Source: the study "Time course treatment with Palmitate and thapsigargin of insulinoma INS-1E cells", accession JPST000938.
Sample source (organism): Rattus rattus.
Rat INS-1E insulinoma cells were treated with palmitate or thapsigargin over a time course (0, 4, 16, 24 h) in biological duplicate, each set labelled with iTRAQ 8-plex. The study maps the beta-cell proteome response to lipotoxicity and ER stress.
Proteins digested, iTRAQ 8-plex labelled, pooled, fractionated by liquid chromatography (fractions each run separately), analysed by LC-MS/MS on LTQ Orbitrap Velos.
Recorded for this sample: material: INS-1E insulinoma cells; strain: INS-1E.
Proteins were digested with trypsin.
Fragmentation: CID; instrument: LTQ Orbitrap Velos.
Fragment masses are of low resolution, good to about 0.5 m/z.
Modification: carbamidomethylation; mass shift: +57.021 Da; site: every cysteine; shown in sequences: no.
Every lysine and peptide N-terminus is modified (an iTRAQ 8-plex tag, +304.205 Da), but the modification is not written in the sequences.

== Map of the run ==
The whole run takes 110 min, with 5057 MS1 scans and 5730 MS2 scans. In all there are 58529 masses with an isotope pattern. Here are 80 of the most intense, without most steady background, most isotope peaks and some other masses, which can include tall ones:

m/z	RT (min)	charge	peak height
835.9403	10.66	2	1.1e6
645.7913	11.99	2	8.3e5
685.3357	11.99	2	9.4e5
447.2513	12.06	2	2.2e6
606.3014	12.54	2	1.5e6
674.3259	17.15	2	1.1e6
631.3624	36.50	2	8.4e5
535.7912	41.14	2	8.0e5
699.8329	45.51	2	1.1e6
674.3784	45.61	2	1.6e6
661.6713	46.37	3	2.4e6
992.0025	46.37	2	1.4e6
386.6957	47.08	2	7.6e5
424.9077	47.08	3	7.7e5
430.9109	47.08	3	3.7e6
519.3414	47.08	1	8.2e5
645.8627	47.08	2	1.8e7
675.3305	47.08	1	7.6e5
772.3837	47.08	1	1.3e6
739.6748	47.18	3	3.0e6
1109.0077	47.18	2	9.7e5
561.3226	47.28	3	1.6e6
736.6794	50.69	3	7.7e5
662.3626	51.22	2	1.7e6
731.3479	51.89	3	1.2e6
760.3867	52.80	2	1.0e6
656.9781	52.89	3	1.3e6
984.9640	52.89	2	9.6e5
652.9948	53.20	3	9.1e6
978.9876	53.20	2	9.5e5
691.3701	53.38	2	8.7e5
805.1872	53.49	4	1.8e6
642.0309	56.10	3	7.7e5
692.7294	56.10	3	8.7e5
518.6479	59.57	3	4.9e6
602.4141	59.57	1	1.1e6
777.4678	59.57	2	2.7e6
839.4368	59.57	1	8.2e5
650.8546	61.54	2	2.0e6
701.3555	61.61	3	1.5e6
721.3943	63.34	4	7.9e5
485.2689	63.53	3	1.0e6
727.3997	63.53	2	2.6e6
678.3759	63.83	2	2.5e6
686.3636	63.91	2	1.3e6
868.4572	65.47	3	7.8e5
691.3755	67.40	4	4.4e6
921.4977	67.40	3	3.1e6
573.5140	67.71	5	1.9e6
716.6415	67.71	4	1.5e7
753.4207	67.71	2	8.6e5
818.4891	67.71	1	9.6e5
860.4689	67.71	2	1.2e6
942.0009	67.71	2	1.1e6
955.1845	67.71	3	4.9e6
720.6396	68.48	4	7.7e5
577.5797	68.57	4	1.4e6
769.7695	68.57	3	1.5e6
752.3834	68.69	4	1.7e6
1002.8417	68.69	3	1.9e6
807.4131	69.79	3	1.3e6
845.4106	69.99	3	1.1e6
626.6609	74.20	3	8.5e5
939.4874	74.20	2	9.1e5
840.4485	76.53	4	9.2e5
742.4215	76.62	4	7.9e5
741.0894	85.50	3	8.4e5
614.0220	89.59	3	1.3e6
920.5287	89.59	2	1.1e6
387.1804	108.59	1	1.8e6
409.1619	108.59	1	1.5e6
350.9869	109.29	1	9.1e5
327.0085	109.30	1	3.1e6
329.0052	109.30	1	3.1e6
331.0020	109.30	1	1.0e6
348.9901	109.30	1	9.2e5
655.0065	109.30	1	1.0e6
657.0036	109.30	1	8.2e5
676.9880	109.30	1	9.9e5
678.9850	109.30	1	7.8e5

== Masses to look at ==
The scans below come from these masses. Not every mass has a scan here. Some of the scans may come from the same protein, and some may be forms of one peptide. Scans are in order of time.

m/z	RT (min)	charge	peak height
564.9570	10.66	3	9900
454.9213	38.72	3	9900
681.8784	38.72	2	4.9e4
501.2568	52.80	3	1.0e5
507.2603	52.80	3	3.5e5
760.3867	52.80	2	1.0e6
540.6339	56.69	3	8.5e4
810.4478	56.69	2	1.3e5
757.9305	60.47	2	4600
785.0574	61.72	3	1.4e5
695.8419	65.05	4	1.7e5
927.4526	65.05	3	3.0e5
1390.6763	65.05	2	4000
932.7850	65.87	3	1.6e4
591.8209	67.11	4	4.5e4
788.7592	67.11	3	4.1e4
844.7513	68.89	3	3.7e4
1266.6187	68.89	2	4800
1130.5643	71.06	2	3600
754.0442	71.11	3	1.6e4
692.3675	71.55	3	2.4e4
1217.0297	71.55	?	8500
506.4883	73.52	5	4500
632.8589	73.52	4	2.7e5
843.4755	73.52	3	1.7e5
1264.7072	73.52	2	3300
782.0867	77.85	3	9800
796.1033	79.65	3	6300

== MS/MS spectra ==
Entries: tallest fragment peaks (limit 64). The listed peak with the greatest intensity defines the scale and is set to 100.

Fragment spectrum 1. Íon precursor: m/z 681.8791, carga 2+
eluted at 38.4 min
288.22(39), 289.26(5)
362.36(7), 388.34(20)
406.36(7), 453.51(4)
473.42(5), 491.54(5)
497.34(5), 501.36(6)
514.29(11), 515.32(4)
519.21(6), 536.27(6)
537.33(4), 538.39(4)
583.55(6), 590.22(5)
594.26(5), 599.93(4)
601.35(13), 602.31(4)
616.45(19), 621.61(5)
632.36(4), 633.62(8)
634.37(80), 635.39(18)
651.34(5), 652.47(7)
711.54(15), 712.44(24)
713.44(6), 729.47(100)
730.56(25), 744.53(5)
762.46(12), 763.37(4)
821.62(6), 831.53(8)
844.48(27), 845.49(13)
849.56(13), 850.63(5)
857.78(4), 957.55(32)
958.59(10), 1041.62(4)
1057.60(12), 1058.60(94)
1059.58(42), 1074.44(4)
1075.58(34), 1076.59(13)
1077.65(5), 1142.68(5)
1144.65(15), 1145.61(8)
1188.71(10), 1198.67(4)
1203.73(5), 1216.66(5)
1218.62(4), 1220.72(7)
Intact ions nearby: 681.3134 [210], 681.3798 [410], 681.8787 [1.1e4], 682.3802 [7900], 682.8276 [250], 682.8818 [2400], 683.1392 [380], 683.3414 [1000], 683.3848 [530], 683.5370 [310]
Peptide call: TLDQSPELR, 99%
Annotation:
y2 288.22
y4 514.29
y5 601.35
y6 729.47
y7 844.48
y8 957.55
b1 406.36
b3 634.37
b4 762.46
b5 849.56
b7 1075.58
b8 1188.71
y4-17 497.34
y6-17 712.44
b2-18 501.36
b3-18 616.45
b4-18 744.53
b5-18 831.53
b7-18 1057.60
b7-17 1058.60
y4 M+1 515.32
y5 M+1 602.31
b3 M+1 635.39
y6-17 M+1 713.44
y6 M+1 730.56
b4 M+1 763.37
y7 M+1 845.49
b5 M+1 850.63
y8 M+1 958.59
b7-17 M+1 1059.58
b7 M+1 1076.59

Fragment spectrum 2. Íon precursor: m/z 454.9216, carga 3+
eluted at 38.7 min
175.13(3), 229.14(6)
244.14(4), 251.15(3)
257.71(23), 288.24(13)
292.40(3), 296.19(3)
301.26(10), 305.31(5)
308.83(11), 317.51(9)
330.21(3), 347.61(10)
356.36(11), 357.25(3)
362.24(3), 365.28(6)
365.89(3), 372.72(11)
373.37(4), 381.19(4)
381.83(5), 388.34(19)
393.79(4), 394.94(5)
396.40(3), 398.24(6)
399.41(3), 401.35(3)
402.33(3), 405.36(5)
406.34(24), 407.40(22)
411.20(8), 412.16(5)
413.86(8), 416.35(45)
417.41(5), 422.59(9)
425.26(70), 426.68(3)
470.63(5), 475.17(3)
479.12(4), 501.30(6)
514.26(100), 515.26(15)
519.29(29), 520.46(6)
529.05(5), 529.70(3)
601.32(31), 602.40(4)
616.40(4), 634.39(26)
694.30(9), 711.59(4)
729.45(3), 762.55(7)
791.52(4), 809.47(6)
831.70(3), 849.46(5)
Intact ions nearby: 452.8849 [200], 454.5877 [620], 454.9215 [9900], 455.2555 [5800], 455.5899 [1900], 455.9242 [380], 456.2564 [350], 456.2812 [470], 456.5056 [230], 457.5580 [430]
The same neutral mass as scan 1, at another charge and at about the same time. The peaks in common include scan 1's b1, b3, b4, b5, y2, y4, y5 and y6.
Peptide call: TLDQSPELR, 99%
Annotation:
y1 175.13
y2 288.24
y4 514.26
y4^2+ 257.71
y5 601.32
y5^2+ 301.26
y6 729.45
y6^2+ 365.28
y7^2+ 422.59
b1 406.34
b2 519.29
b3 634.39
b4 762.55
b5 849.46
b5^2+ 425.26
y6-18^2+ 356.36
y7-18^2+ 413.86
b2-18 501.30
b3-18 616.40
b4-18^2+ 372.72
b5-18^2+ 416.35
y4 M+1 515.26
b2 M+1 520.46
y5 M+1 602.40

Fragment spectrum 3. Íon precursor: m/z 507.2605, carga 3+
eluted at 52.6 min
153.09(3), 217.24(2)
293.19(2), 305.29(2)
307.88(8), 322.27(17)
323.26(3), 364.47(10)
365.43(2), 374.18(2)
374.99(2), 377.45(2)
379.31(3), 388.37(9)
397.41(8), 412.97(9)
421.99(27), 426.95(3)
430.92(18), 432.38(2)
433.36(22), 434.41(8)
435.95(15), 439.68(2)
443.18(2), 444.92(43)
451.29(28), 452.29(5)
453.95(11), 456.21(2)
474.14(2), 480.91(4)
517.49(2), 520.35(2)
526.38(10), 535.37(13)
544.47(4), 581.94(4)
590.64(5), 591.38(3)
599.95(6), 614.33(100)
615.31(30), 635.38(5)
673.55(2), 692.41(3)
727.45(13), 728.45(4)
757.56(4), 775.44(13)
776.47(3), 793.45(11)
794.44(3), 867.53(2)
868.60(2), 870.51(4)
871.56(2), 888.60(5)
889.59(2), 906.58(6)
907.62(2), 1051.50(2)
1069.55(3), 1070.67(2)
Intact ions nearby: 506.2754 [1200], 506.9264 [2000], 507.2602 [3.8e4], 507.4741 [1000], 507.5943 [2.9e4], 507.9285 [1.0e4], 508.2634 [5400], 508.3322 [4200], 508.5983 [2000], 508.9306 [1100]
Peptide call: QSDGTLYEFR, 99%
Annotation:
y2 322.27
y3 451.29
y4 614.33
y4^2+ 307.88
y5 727.45
y5^2+ 364.47
y9^2+ 544.47
b1 433.36
b2 520.35
b3 635.38
b4 692.41
b5 793.45
b5^2+ 397.41
b6 906.58
b6^2+ 453.95
b8^2+ 599.95
y2-17 305.29
y7-18 867.53
b5-18 775.44
b5-18^2+ 388.37
b6-18 888.60
b6-18^2+ 444.92
b7-18^2+ 526.38
b7^2+ or y9-18^2+ 535.37
b1 M+1 434.41
y3 M+1 452.29
y4 M+1 615.31
y5 M+1 728.45
b5 M+1 794.44
y7-18 M+1 868.60
b6-18 M+1 889.59
b6 M+1 907.62

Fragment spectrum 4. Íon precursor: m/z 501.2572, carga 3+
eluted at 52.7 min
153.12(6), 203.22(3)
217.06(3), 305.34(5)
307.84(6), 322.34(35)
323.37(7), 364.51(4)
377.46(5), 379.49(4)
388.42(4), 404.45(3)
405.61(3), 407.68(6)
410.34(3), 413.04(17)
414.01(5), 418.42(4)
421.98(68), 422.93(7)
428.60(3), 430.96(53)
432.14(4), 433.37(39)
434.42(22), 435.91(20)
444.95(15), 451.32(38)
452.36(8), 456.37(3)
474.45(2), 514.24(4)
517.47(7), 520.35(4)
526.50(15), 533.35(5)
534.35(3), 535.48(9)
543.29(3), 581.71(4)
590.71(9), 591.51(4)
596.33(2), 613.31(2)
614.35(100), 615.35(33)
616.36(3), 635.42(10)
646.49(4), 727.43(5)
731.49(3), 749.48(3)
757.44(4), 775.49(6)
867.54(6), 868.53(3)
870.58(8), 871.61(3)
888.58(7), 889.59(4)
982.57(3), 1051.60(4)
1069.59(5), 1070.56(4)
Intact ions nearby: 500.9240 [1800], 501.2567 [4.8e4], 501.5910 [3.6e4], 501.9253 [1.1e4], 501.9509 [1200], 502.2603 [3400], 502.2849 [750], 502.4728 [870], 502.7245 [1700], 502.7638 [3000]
Compared with scan 3, this peptide measures about 18.01 Da lighter. The peaks in common include scan 3's b1, b2, b3, y2, y3, y4, y5 and y5^2+. Moved by the same mass, divided by the ion's charge: that scan's b5 to 775.49, b5^2+ to 388.42, b6 to 888.58, b6^2+ to 444.95, b8^2+ to 590.71.
Peptide call: QSDGT[-18.0106]LYEFR, 80%; else QSD[-18.0106]GTLYEFR, 5%
Same sequence; the site is what is uncertain.
Annotation (best match):
y2 322.34
y3 451.32
y4 614.35
y5 727.43
y5^2+ 364.51
y7 867.54
y8 982.57
y9 1069.59
y9^2+ 535.48
b1 433.37
b2 520.35
b3 635.42
b5 775.49
b5^2+ 388.42
b6 888.58
b6^2+ 444.95
b7 1051.60
b8^2+ 590.71
y4-18 596.33
b5-18 757.44
b6-18 870.58
b6-18^2+ 435.91
b7^2+ or y9-18^2+ 526.50
y3 M+1 452.36
y4 M+1 615.35
y7 M+1 868.53
b6-18 M+1 871.61
b6 M+1 889.59
y9 M+1 1070.56

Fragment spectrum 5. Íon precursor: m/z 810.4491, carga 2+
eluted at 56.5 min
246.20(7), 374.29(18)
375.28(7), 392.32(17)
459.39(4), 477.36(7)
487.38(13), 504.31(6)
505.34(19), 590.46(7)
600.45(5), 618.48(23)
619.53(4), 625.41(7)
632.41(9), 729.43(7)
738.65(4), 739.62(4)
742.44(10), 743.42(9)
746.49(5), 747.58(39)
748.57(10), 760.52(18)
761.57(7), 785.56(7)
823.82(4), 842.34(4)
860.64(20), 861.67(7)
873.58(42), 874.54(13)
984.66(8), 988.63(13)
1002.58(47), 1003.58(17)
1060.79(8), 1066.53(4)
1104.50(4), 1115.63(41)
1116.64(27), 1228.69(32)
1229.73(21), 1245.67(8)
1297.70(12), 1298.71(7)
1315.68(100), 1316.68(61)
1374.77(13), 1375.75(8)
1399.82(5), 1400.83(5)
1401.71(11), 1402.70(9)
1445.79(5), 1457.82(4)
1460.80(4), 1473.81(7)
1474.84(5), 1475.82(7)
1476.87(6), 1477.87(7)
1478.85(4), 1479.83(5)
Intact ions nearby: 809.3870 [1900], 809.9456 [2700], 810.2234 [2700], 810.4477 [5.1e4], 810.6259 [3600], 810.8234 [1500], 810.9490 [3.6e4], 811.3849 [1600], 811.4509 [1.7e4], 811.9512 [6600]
Peptide call: SLLEIQQEEAR, 99%
Annotation:
y2 246.20
y3 375.28
y4 504.31
y5 632.41
y6 760.52
y7 873.58
y8 1002.58
y9 1115.63
y10 1228.69
b1 392.32
b2 505.34
b3 618.48
b4 747.58
b5 860.64
b6 988.63
b8 1245.67
b9 1374.77
b10 1445.79
y6-18 742.44
y8-18 984.66
b2-18 487.38
b3-18 600.45
b4-18 729.43
a2 477.36
a3 590.46
b3 M+1 619.53
b4 M+1 748.57
y6 M+1 761.57
b5 M+1 861.67
y7 M+1 874.54
y8 M+1 1003.58
y10 M+1 1229.73
b9 M+1 1375.75

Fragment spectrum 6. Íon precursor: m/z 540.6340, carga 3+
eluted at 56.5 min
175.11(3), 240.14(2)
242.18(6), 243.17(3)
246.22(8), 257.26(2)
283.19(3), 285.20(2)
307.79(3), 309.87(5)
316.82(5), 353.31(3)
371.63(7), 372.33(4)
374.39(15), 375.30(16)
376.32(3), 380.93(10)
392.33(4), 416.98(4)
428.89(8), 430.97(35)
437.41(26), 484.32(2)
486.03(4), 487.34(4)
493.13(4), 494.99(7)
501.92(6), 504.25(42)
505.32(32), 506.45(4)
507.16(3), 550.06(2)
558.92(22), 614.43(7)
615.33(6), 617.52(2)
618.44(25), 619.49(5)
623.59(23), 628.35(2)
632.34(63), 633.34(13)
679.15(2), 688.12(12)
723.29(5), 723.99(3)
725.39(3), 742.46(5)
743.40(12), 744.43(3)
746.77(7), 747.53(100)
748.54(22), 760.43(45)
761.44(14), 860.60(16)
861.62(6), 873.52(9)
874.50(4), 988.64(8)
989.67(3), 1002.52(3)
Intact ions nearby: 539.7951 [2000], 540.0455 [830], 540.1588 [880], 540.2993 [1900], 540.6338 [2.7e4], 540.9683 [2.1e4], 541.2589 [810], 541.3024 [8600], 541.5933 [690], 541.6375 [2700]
The same neutral mass as scan 5, in a different charge state and at about the same time. Recurring here: that scan's b6, y2, y3, y4, y5, y6, y7 and y8.
Peptide call: SLLEIQQEEAR, 99%
Annotation:
y1 175.11
y2 246.22
y3 375.30
y4 504.25
y5 632.34
y5^2+ 316.82
y6 760.43
y6^2+ 380.93
y7 873.52
y7^2+ 437.41
y8 1002.52
y8^2+ 501.92
b1 392.33
b3 618.44
b4 747.53
b4^2+ 374.39
b5 860.60
b5^2+ 430.97
b6 988.64
b6^2+ 494.99
b8^2+ 623.59
b9^2+ 688.12
y6-17 743.40
y3 M+1 376.32
b3 M+1 619.49
y5 M+1 633.34
y6-17 M+1 744.43
b4 M+1 748.54
y6 M+1 761.44
b5 M+1 861.62
y7 M+1 874.50
b6 M+1 989.67

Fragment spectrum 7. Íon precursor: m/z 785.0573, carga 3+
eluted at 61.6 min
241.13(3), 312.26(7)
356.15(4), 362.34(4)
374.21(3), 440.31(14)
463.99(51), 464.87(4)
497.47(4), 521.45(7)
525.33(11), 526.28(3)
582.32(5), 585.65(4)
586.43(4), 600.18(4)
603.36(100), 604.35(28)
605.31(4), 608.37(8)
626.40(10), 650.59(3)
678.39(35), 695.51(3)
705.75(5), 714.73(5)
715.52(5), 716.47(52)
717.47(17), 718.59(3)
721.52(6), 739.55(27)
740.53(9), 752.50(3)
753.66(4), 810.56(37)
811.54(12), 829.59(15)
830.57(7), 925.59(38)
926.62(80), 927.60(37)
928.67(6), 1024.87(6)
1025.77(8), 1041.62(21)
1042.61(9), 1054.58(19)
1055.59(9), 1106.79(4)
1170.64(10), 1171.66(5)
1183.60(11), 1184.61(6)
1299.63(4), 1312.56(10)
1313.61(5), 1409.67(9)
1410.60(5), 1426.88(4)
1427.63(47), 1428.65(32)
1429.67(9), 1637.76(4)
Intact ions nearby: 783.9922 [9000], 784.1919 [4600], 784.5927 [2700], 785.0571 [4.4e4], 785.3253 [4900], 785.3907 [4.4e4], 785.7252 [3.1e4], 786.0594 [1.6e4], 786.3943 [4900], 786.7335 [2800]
Peptide call: GYTLADEEEDPLIYQHR, 99%
Annotation:
y2 312.26
y3 440.31
y4 603.36
y5 716.47
y6 829.59
y7 926.62
y7^2+ 463.99
y8 1041.62
y8^2+ 521.45
y9 1170.64
y10 1299.63
y10^2+ 650.59
b1 362.34
b2 525.33
b3 626.40
b4 739.55
b5 810.56
b6 925.59
b7 1054.58
b8 1183.60
b9 1312.56
b10 1427.63
b12 1637.76
b3-18 608.37
b4-18 721.52
b10-18 1409.67
a2 497.47
b2 M+1 526.28
y4 M+1 604.35
y5 M+1 717.47
b4 M+1 740.53
y6 M+1 830.57
y7 M+1 927.60
y8 M+1 1042.61
b7 M+1 1055.59
y9 M+1 1171.66
b8 M+1 1184.61
b9 M+1 1313.61
b10-18 M+1 1410.60

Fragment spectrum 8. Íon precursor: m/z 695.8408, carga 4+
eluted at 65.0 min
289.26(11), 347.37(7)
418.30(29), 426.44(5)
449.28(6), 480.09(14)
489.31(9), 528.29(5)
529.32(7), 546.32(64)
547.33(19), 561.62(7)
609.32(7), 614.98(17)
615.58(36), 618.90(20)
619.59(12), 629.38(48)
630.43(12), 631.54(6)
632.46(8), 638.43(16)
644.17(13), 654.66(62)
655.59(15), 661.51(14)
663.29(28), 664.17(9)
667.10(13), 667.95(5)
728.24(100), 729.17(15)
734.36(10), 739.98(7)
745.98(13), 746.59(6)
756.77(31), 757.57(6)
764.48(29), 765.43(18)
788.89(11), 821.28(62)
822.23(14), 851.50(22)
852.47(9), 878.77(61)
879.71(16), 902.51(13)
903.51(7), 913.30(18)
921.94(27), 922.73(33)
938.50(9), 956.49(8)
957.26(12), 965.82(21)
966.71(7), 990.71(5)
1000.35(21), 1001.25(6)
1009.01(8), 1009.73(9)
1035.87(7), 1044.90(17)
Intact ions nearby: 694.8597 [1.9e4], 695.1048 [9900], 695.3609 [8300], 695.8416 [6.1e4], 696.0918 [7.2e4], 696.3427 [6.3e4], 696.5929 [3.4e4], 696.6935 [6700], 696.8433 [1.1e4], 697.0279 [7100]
Peptide call: TVLAIRYDAFGEDSSSAM[+15.9949]GAENR, 99%
Annotation:
y2 289.26
y3 418.30
y4 489.31
y5 546.32
y6^2+ 347.37
y7 764.48
y8 851.50
y8^2+ 426.44
y9 938.50
b6^2+ 480.09
b7^2+ 561.62
b8^2+ 618.90
b9^2+ 654.66
b10^2+ 728.24
b11^2+ 756.77
b12^2+ 821.28
b13^2+ 878.77
b15^2+ 965.82
b16^2+ 1009.01
b17^2+ 1044.90
y5-18 528.29
y5-17 529.32
b14-18^2+ 913.30
b16-18^2+ 1000.35
y5 M+1 547.33
y7 M+1 765.43
y8 M+1 852.47

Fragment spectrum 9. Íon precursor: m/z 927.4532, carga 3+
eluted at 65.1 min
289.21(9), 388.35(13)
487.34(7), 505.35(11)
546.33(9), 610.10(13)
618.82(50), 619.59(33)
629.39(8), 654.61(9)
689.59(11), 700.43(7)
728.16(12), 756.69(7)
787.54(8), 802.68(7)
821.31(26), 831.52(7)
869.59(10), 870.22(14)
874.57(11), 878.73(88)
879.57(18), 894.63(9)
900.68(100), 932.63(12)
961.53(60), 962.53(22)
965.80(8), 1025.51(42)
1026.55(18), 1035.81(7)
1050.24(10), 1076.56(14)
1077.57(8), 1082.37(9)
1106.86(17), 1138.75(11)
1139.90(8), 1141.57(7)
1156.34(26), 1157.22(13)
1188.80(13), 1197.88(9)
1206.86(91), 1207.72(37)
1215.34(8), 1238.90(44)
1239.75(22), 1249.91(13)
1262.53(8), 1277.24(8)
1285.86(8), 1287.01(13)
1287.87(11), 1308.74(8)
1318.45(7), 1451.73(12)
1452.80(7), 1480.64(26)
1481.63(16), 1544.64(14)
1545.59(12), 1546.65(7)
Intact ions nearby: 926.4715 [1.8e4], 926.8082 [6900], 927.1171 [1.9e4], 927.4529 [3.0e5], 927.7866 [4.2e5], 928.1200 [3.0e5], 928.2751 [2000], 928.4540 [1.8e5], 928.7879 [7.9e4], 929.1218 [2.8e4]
Same neutral mass as scan 8, at another charge and at about the same time. Shared peaks include that scan's b10^2+, b11^2+, b13^2+, b15^2+, y2 and y5.
Peptide call: TVLAIRYDAFGEDSSSAM[+15.9949]GAENR, 99%
Annotation:
y2 289.21
y5 546.33
y10 1025.51
y15 1544.64
y20^2+ 1082.37
y21^2+ 1138.75
b2 505.35
b4 689.59
b5 802.68
b10^2+ 728.16
b11^2+ 756.69
b13^2+ 878.73
b15^2+ 965.80
b2-18 487.34
b13-18^2+ 869.59
b17-18^2+ 1035.81
b9^2+ or y18-18^3+ 654.61
b12^2+ or y16-18^2+ 821.31
y10 M+1 1026.55
y15 M+1 1545.59

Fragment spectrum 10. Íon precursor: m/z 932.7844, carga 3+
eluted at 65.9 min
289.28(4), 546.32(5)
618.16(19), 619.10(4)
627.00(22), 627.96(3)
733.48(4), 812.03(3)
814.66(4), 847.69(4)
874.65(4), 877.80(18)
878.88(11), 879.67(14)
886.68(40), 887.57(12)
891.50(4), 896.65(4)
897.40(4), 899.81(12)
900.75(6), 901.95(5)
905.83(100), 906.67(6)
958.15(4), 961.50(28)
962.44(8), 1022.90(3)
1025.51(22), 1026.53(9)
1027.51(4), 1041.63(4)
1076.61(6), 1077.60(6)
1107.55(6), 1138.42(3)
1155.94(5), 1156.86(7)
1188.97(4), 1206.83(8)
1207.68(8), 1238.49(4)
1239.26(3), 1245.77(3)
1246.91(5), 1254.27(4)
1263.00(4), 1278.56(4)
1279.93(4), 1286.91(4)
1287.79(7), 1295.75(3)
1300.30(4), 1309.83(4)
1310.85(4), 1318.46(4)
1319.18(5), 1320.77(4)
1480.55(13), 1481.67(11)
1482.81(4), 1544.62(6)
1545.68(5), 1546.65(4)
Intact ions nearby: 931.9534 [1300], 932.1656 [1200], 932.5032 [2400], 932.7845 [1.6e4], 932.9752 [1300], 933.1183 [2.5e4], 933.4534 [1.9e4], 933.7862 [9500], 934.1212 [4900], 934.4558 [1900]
Peptide call: TVLAIRYDAFGEDSSSAM[+31.9898]GAENR, 35%; else none of these, 65%
Annotation:
y2 289.28
y5 546.32

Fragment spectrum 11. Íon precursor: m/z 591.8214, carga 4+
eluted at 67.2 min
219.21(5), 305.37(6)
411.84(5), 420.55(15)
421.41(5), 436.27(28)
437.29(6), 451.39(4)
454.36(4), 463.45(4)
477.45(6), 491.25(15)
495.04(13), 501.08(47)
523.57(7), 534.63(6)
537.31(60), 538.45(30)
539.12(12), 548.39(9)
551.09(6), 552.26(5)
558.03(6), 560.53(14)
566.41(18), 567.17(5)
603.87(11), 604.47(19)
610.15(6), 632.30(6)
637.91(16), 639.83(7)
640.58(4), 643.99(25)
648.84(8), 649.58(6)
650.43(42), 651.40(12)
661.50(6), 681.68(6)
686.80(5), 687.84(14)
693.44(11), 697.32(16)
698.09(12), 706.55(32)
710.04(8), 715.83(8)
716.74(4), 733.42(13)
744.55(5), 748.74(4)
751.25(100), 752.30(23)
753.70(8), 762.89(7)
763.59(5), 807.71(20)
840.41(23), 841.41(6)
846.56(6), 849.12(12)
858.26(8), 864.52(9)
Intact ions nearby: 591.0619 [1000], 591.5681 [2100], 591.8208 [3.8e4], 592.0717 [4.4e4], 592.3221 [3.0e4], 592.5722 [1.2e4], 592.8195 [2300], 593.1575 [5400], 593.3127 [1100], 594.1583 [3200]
Peptide call: N[+0.9840]ASDM[+15.9949]IDKLTLTFNR, 95%
Annotation:
y3 436.27
y4 537.31
y5 650.43
y7 864.52
y9^2+ 706.55
b2 491.25
b4 693.44
b5 840.41
b9^2+ 807.71
b10^2+ 858.26
y6-18 733.42
y7-18 846.56
b10-18^2+ 849.12
b8^2+ or y6 751.25
y3 M+1 437.29
y5 M+1 651.40
b5 M+1 841.41

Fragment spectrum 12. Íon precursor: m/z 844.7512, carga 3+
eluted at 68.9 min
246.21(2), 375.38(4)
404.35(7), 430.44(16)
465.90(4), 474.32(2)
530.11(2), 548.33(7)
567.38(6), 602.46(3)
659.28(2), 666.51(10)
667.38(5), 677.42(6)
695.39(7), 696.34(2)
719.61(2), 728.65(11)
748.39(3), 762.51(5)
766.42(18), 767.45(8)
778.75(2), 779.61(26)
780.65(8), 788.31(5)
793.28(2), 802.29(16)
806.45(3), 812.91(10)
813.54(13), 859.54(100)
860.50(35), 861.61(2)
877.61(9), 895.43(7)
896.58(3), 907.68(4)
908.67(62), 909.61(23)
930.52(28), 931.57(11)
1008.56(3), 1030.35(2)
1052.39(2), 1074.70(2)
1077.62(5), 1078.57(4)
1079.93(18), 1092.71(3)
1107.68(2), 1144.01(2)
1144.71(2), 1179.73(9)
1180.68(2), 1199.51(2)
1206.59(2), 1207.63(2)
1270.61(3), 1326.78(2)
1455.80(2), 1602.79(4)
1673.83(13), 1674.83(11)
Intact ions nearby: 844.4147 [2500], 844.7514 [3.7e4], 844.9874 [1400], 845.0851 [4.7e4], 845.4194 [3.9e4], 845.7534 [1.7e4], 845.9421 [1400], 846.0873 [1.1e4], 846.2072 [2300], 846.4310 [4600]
Peptide call: VYVIEPSSM[+15.9949]EFAPCQVEAR, 99%
Annotation:
y2 246.21
y3 375.38
y4 474.32
y5 602.46
y6 762.51
y7 859.54
y7^2+ 430.44
y8 930.52
y8^2+ 465.90
y9 1077.62
y10 1206.59
y11^2+ 677.42
y14^2+ 812.91
y15^2+ 877.61
b1 404.35
b2 567.38
b3 666.51
b4 779.61
b5 908.67
b7 1092.71
b8 1179.73
b9 1326.78
b10 1455.80
b10^2+ 728.65
b11 1602.79
b11^2+ 802.29
b12 1673.83
b15^2+ 1030.35
b16^2+ 1079.93
b7-18 1074.70
b3 M+1 667.38
b4 M+1 780.65
y7 M+1 860.50
b5 M+1 909.61
y8 M+1 931.57
y9 M+1 1078.57
b8 M+1 1180.68
y10 M+1 1207.63
b12 M+1 1674.83

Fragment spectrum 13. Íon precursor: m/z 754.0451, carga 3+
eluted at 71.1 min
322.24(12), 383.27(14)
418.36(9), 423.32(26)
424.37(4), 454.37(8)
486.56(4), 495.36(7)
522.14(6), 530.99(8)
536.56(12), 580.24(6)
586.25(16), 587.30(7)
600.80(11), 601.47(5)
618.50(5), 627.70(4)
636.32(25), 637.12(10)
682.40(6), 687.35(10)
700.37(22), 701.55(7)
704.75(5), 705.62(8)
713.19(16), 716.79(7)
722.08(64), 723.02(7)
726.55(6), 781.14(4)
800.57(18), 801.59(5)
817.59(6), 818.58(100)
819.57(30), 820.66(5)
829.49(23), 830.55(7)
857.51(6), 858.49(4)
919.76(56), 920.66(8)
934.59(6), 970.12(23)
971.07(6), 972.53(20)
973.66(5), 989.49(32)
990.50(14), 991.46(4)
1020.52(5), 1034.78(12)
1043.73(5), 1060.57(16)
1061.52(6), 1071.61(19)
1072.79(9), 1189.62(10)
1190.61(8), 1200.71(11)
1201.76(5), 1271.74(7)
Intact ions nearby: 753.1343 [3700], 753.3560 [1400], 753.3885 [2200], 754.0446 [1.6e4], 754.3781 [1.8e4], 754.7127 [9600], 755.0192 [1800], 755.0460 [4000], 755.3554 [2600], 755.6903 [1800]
Peptide call: IAESLPGVEACENYTFR, 99%
Annotation:
y2 322.24
y3 423.32
y5 700.37
y6 829.49
y7 989.49
y7^2+ 495.36
y8 1060.57
y8^2+ 530.99
y9 1189.62
y12^2+ 722.08
b1 418.36
b3 618.50
b5 818.58
b7 972.53
b8 1071.61
b8^2+ 536.56
b9 1200.71
b9^2+ 600.80
b10 1271.74
b12^2+ 781.14
b14^2+ 919.76
b15^2+ 970.12
y5-18 682.40
b5-18 800.57
b16-18^2+ 1034.78
y4 or y9-18^2+ 586.25
y3 M+1 424.37
y5 M+1 701.55
b5-18 M+1 801.59
b5 M+1 819.57
y6 M+1 830.55
b7 M+1 973.66
y7 M+1 990.50
y8 M+1 1061.52
b8 M+1 1072.79
y9 M+1 1190.61
b9 M+1 1201.76

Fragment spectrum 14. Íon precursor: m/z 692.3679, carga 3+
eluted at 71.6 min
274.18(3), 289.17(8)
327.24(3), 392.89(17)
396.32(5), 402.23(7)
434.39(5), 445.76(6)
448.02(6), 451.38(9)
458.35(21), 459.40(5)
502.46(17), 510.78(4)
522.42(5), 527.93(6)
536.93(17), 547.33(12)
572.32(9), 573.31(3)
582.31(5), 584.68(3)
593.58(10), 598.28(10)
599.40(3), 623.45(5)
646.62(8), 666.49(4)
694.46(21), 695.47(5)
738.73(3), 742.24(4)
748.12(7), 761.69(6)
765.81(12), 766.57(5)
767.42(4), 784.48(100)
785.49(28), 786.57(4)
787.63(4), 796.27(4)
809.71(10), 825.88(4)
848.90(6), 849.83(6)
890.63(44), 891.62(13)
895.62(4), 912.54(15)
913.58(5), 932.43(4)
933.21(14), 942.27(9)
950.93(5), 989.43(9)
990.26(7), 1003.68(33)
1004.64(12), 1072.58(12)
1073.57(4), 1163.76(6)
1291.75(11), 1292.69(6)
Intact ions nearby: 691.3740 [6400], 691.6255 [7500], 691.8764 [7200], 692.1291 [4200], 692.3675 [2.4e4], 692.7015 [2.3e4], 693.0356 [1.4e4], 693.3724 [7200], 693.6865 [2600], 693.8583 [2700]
Peptide call: ELFPVLCQPDNPSVR, 99%
Annotation:
y2 274.18
y4 458.35
y5 572.32
y7 784.48
y7^2+ 392.89
y8 912.54
y9 1072.58
y9^2+ 536.93
y10^2+ 593.58
b1 434.39
b2 547.33
b3 694.46
b5 890.63
b6 1003.68
b6^2+ 502.46
b7 1163.76
b7^2+ 582.31
b8 1291.75
b8^2+ 646.62
b11^2+ 809.71
b14-18^2+ 942.27
a3 666.49
y4 M+1 459.40
y5 M+1 573.31
b3 M+1 695.47
y7 M+1 785.49
b5 M+1 891.62
y8 M+1 913.58
b6 M+1 1004.64
y9 M+1 1073.57
b8 M+1 1292.69

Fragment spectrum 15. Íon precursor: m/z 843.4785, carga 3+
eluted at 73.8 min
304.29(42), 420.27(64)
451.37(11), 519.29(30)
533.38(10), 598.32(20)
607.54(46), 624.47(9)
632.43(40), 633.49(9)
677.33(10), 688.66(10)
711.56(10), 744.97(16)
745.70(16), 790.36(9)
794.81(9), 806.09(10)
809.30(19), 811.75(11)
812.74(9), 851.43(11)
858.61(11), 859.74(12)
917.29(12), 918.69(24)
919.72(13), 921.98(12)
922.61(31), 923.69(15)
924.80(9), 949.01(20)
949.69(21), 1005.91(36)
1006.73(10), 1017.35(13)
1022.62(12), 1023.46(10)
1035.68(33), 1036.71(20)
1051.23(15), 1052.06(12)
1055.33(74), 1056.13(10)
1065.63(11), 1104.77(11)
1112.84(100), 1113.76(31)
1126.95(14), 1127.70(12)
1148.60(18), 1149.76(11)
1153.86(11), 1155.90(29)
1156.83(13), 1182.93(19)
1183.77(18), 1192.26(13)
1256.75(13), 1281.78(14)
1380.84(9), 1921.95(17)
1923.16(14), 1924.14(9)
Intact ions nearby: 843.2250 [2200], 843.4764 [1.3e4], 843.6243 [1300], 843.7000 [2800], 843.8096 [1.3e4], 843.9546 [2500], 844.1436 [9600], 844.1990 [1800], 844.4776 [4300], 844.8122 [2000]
Peptide call: DVLGTGAFSEVILAEDKR, 99%
Annotation:
y2 607.54
y2^2+ 304.29
y4 851.43
y5 922.61
y6 1035.68
y7 1148.60
y8^2+ 624.47
y11^2+ 806.09
y15^2+ 949.01
y16^2+ 1005.91
y17^2+ 1055.33
b1 420.27
b2 519.29
b3 632.43
b5 790.36
b7 918.69
b8 1065.63
b10 1281.78
b11 1380.84
b16 1921.95
b3 M+1 633.49
b7 M+1 919.72
y5 M+1 923.69
y6 M+1 1036.71
y7 M+1 1149.76

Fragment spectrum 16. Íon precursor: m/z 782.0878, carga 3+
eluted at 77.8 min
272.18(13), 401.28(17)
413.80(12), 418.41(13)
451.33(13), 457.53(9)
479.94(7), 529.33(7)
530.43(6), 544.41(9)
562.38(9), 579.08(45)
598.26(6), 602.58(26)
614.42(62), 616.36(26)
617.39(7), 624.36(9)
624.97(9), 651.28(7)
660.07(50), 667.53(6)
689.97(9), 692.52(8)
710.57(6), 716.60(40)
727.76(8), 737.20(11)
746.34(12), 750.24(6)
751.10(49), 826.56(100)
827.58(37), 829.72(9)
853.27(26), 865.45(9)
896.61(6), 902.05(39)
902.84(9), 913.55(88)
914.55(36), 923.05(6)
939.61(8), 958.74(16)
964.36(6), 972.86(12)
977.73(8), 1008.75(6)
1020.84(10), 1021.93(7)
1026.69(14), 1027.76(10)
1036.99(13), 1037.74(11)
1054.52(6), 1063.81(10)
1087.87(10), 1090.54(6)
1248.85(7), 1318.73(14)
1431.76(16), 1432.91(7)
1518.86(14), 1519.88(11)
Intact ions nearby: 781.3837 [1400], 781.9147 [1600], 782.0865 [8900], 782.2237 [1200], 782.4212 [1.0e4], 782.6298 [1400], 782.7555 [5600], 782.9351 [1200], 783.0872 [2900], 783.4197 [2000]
Peptide call: IALNLEECALSPISQEPR, 99%
Annotation:
y2 272.18
y3 401.28
y4 529.33
y5 616.36
y7 826.56
y7^2+ 413.80
y8 913.55
y8^2+ 457.53
y9 1026.69
b1 418.41
b3 602.58
b5 829.72
b6 958.74
b6^2+ 479.94
b7^2+ 544.41
b8^2+ 624.36
b9 1318.73
b9^2+ 660.07
b10 1431.76
b11 1518.86
b13^2+ 865.45
b15^2+ 972.86
b16^2+ 1036.99
y8-17 896.61
b11-18^2+ 751.10
b10^2+ or b4 716.60
y5 M+1 617.39
y7 M+1 827.58
y8 M+1 914.55
y9 M+1 1027.76
b10 M+1 1432.91
b11 M+1 1519.88

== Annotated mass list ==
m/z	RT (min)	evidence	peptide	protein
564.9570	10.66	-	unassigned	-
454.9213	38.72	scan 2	TLDQSPELR	Mtor
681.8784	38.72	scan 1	TLDQSPELR	Mtor
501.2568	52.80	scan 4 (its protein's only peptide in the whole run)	QSDGT[-18.0106]LYEFR (site uncertain)	Nipsnap3b (rests on one peptide)
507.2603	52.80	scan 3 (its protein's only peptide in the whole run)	QSDGTLYEFR	Nipsnap3b (rests on one peptide)
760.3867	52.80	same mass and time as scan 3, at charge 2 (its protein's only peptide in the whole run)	QSDGTLYEFR	Nipsnap3b (rests on one peptide)
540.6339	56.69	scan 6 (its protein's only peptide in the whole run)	SLLEIQQEEAR	Gigyf2 (rests on one peptide)
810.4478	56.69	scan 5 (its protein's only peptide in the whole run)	SLLEIQQEEAR	Gigyf2 (rests on one peptide)
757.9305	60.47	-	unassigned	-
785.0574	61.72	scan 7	GYTLADEEEDPLIYQHR	Mtor
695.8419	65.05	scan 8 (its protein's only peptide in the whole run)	TVLAIRYDAFGEDSSSAM[+15.9949]GAENR	Nop58 (rests on one peptide)
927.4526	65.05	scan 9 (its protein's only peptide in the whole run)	TVLAIRYDAFGEDSSSAM[+15.9949]GAENR	Nop58 (rests on one peptide)
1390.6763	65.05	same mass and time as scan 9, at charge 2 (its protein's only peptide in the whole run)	TVLAIRYDAFGEDSSSAM[+15.9949]GAENR	Nop58 (rests on one peptide)
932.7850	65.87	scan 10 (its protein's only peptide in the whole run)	TVLAIRYDAFGEDSSSAM[+31.9898]GAENR (only a guess)	Nop58, if the peptide is right (rests on one peptide)
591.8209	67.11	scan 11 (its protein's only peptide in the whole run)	N[+0.9840]ASDM[+15.9949]IDKLTLTFNR	Atp5f1c (rests on one peptide)
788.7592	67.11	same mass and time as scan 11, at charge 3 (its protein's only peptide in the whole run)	N[+0.9840]ASDM[+15.9949]IDKLTLTFNR	Atp5f1c (rests on one peptide)
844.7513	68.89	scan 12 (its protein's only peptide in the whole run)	VYVIEPSSM[+15.9949]EFAPCQVEAR	Nup210 (rests on one peptide)
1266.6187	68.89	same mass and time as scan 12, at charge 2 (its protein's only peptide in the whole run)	VYVIEPSSM[+15.9949]EFAPCQVEAR	Nup210 (rests on one peptide)
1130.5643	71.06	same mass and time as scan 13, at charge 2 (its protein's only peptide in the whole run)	IAESLPGVEACENYTFR	Kmt2c (rests on one peptide)
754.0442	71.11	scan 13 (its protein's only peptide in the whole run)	IAESLPGVEACENYTFR	Kmt2c (rests on one peptide)
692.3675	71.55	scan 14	ELFPVLCQPDNPSVR	Dhx8
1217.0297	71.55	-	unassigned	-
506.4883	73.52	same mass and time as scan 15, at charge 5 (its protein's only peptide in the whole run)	DVLGTGAFSEVILAEDKR	Camk1 (rests on one peptide)
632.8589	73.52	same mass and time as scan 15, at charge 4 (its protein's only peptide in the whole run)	DVLGTGAFSEVILAEDKR	Camk1 (rests on one peptide)
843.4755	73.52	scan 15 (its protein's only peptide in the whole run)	DVLGTGAFSEVILAEDKR	Camk1 (rests on one peptide)
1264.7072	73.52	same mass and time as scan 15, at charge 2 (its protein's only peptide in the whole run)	DVLGTGAFSEVILAEDKR	Camk1 (rests on one peptide)
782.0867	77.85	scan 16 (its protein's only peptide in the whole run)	IALNLEECALSPISQEPR	Ogfr (rests on one peptide)
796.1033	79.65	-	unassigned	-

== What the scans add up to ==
- Scans 1, 2 and 7: 2 peptides of Serine/threonine-protein kinase mTOR (Mtor, P42346, Rattus norvegicus). These scans cover residues 1162-1170 and 1219-1235 of its 2549 residues.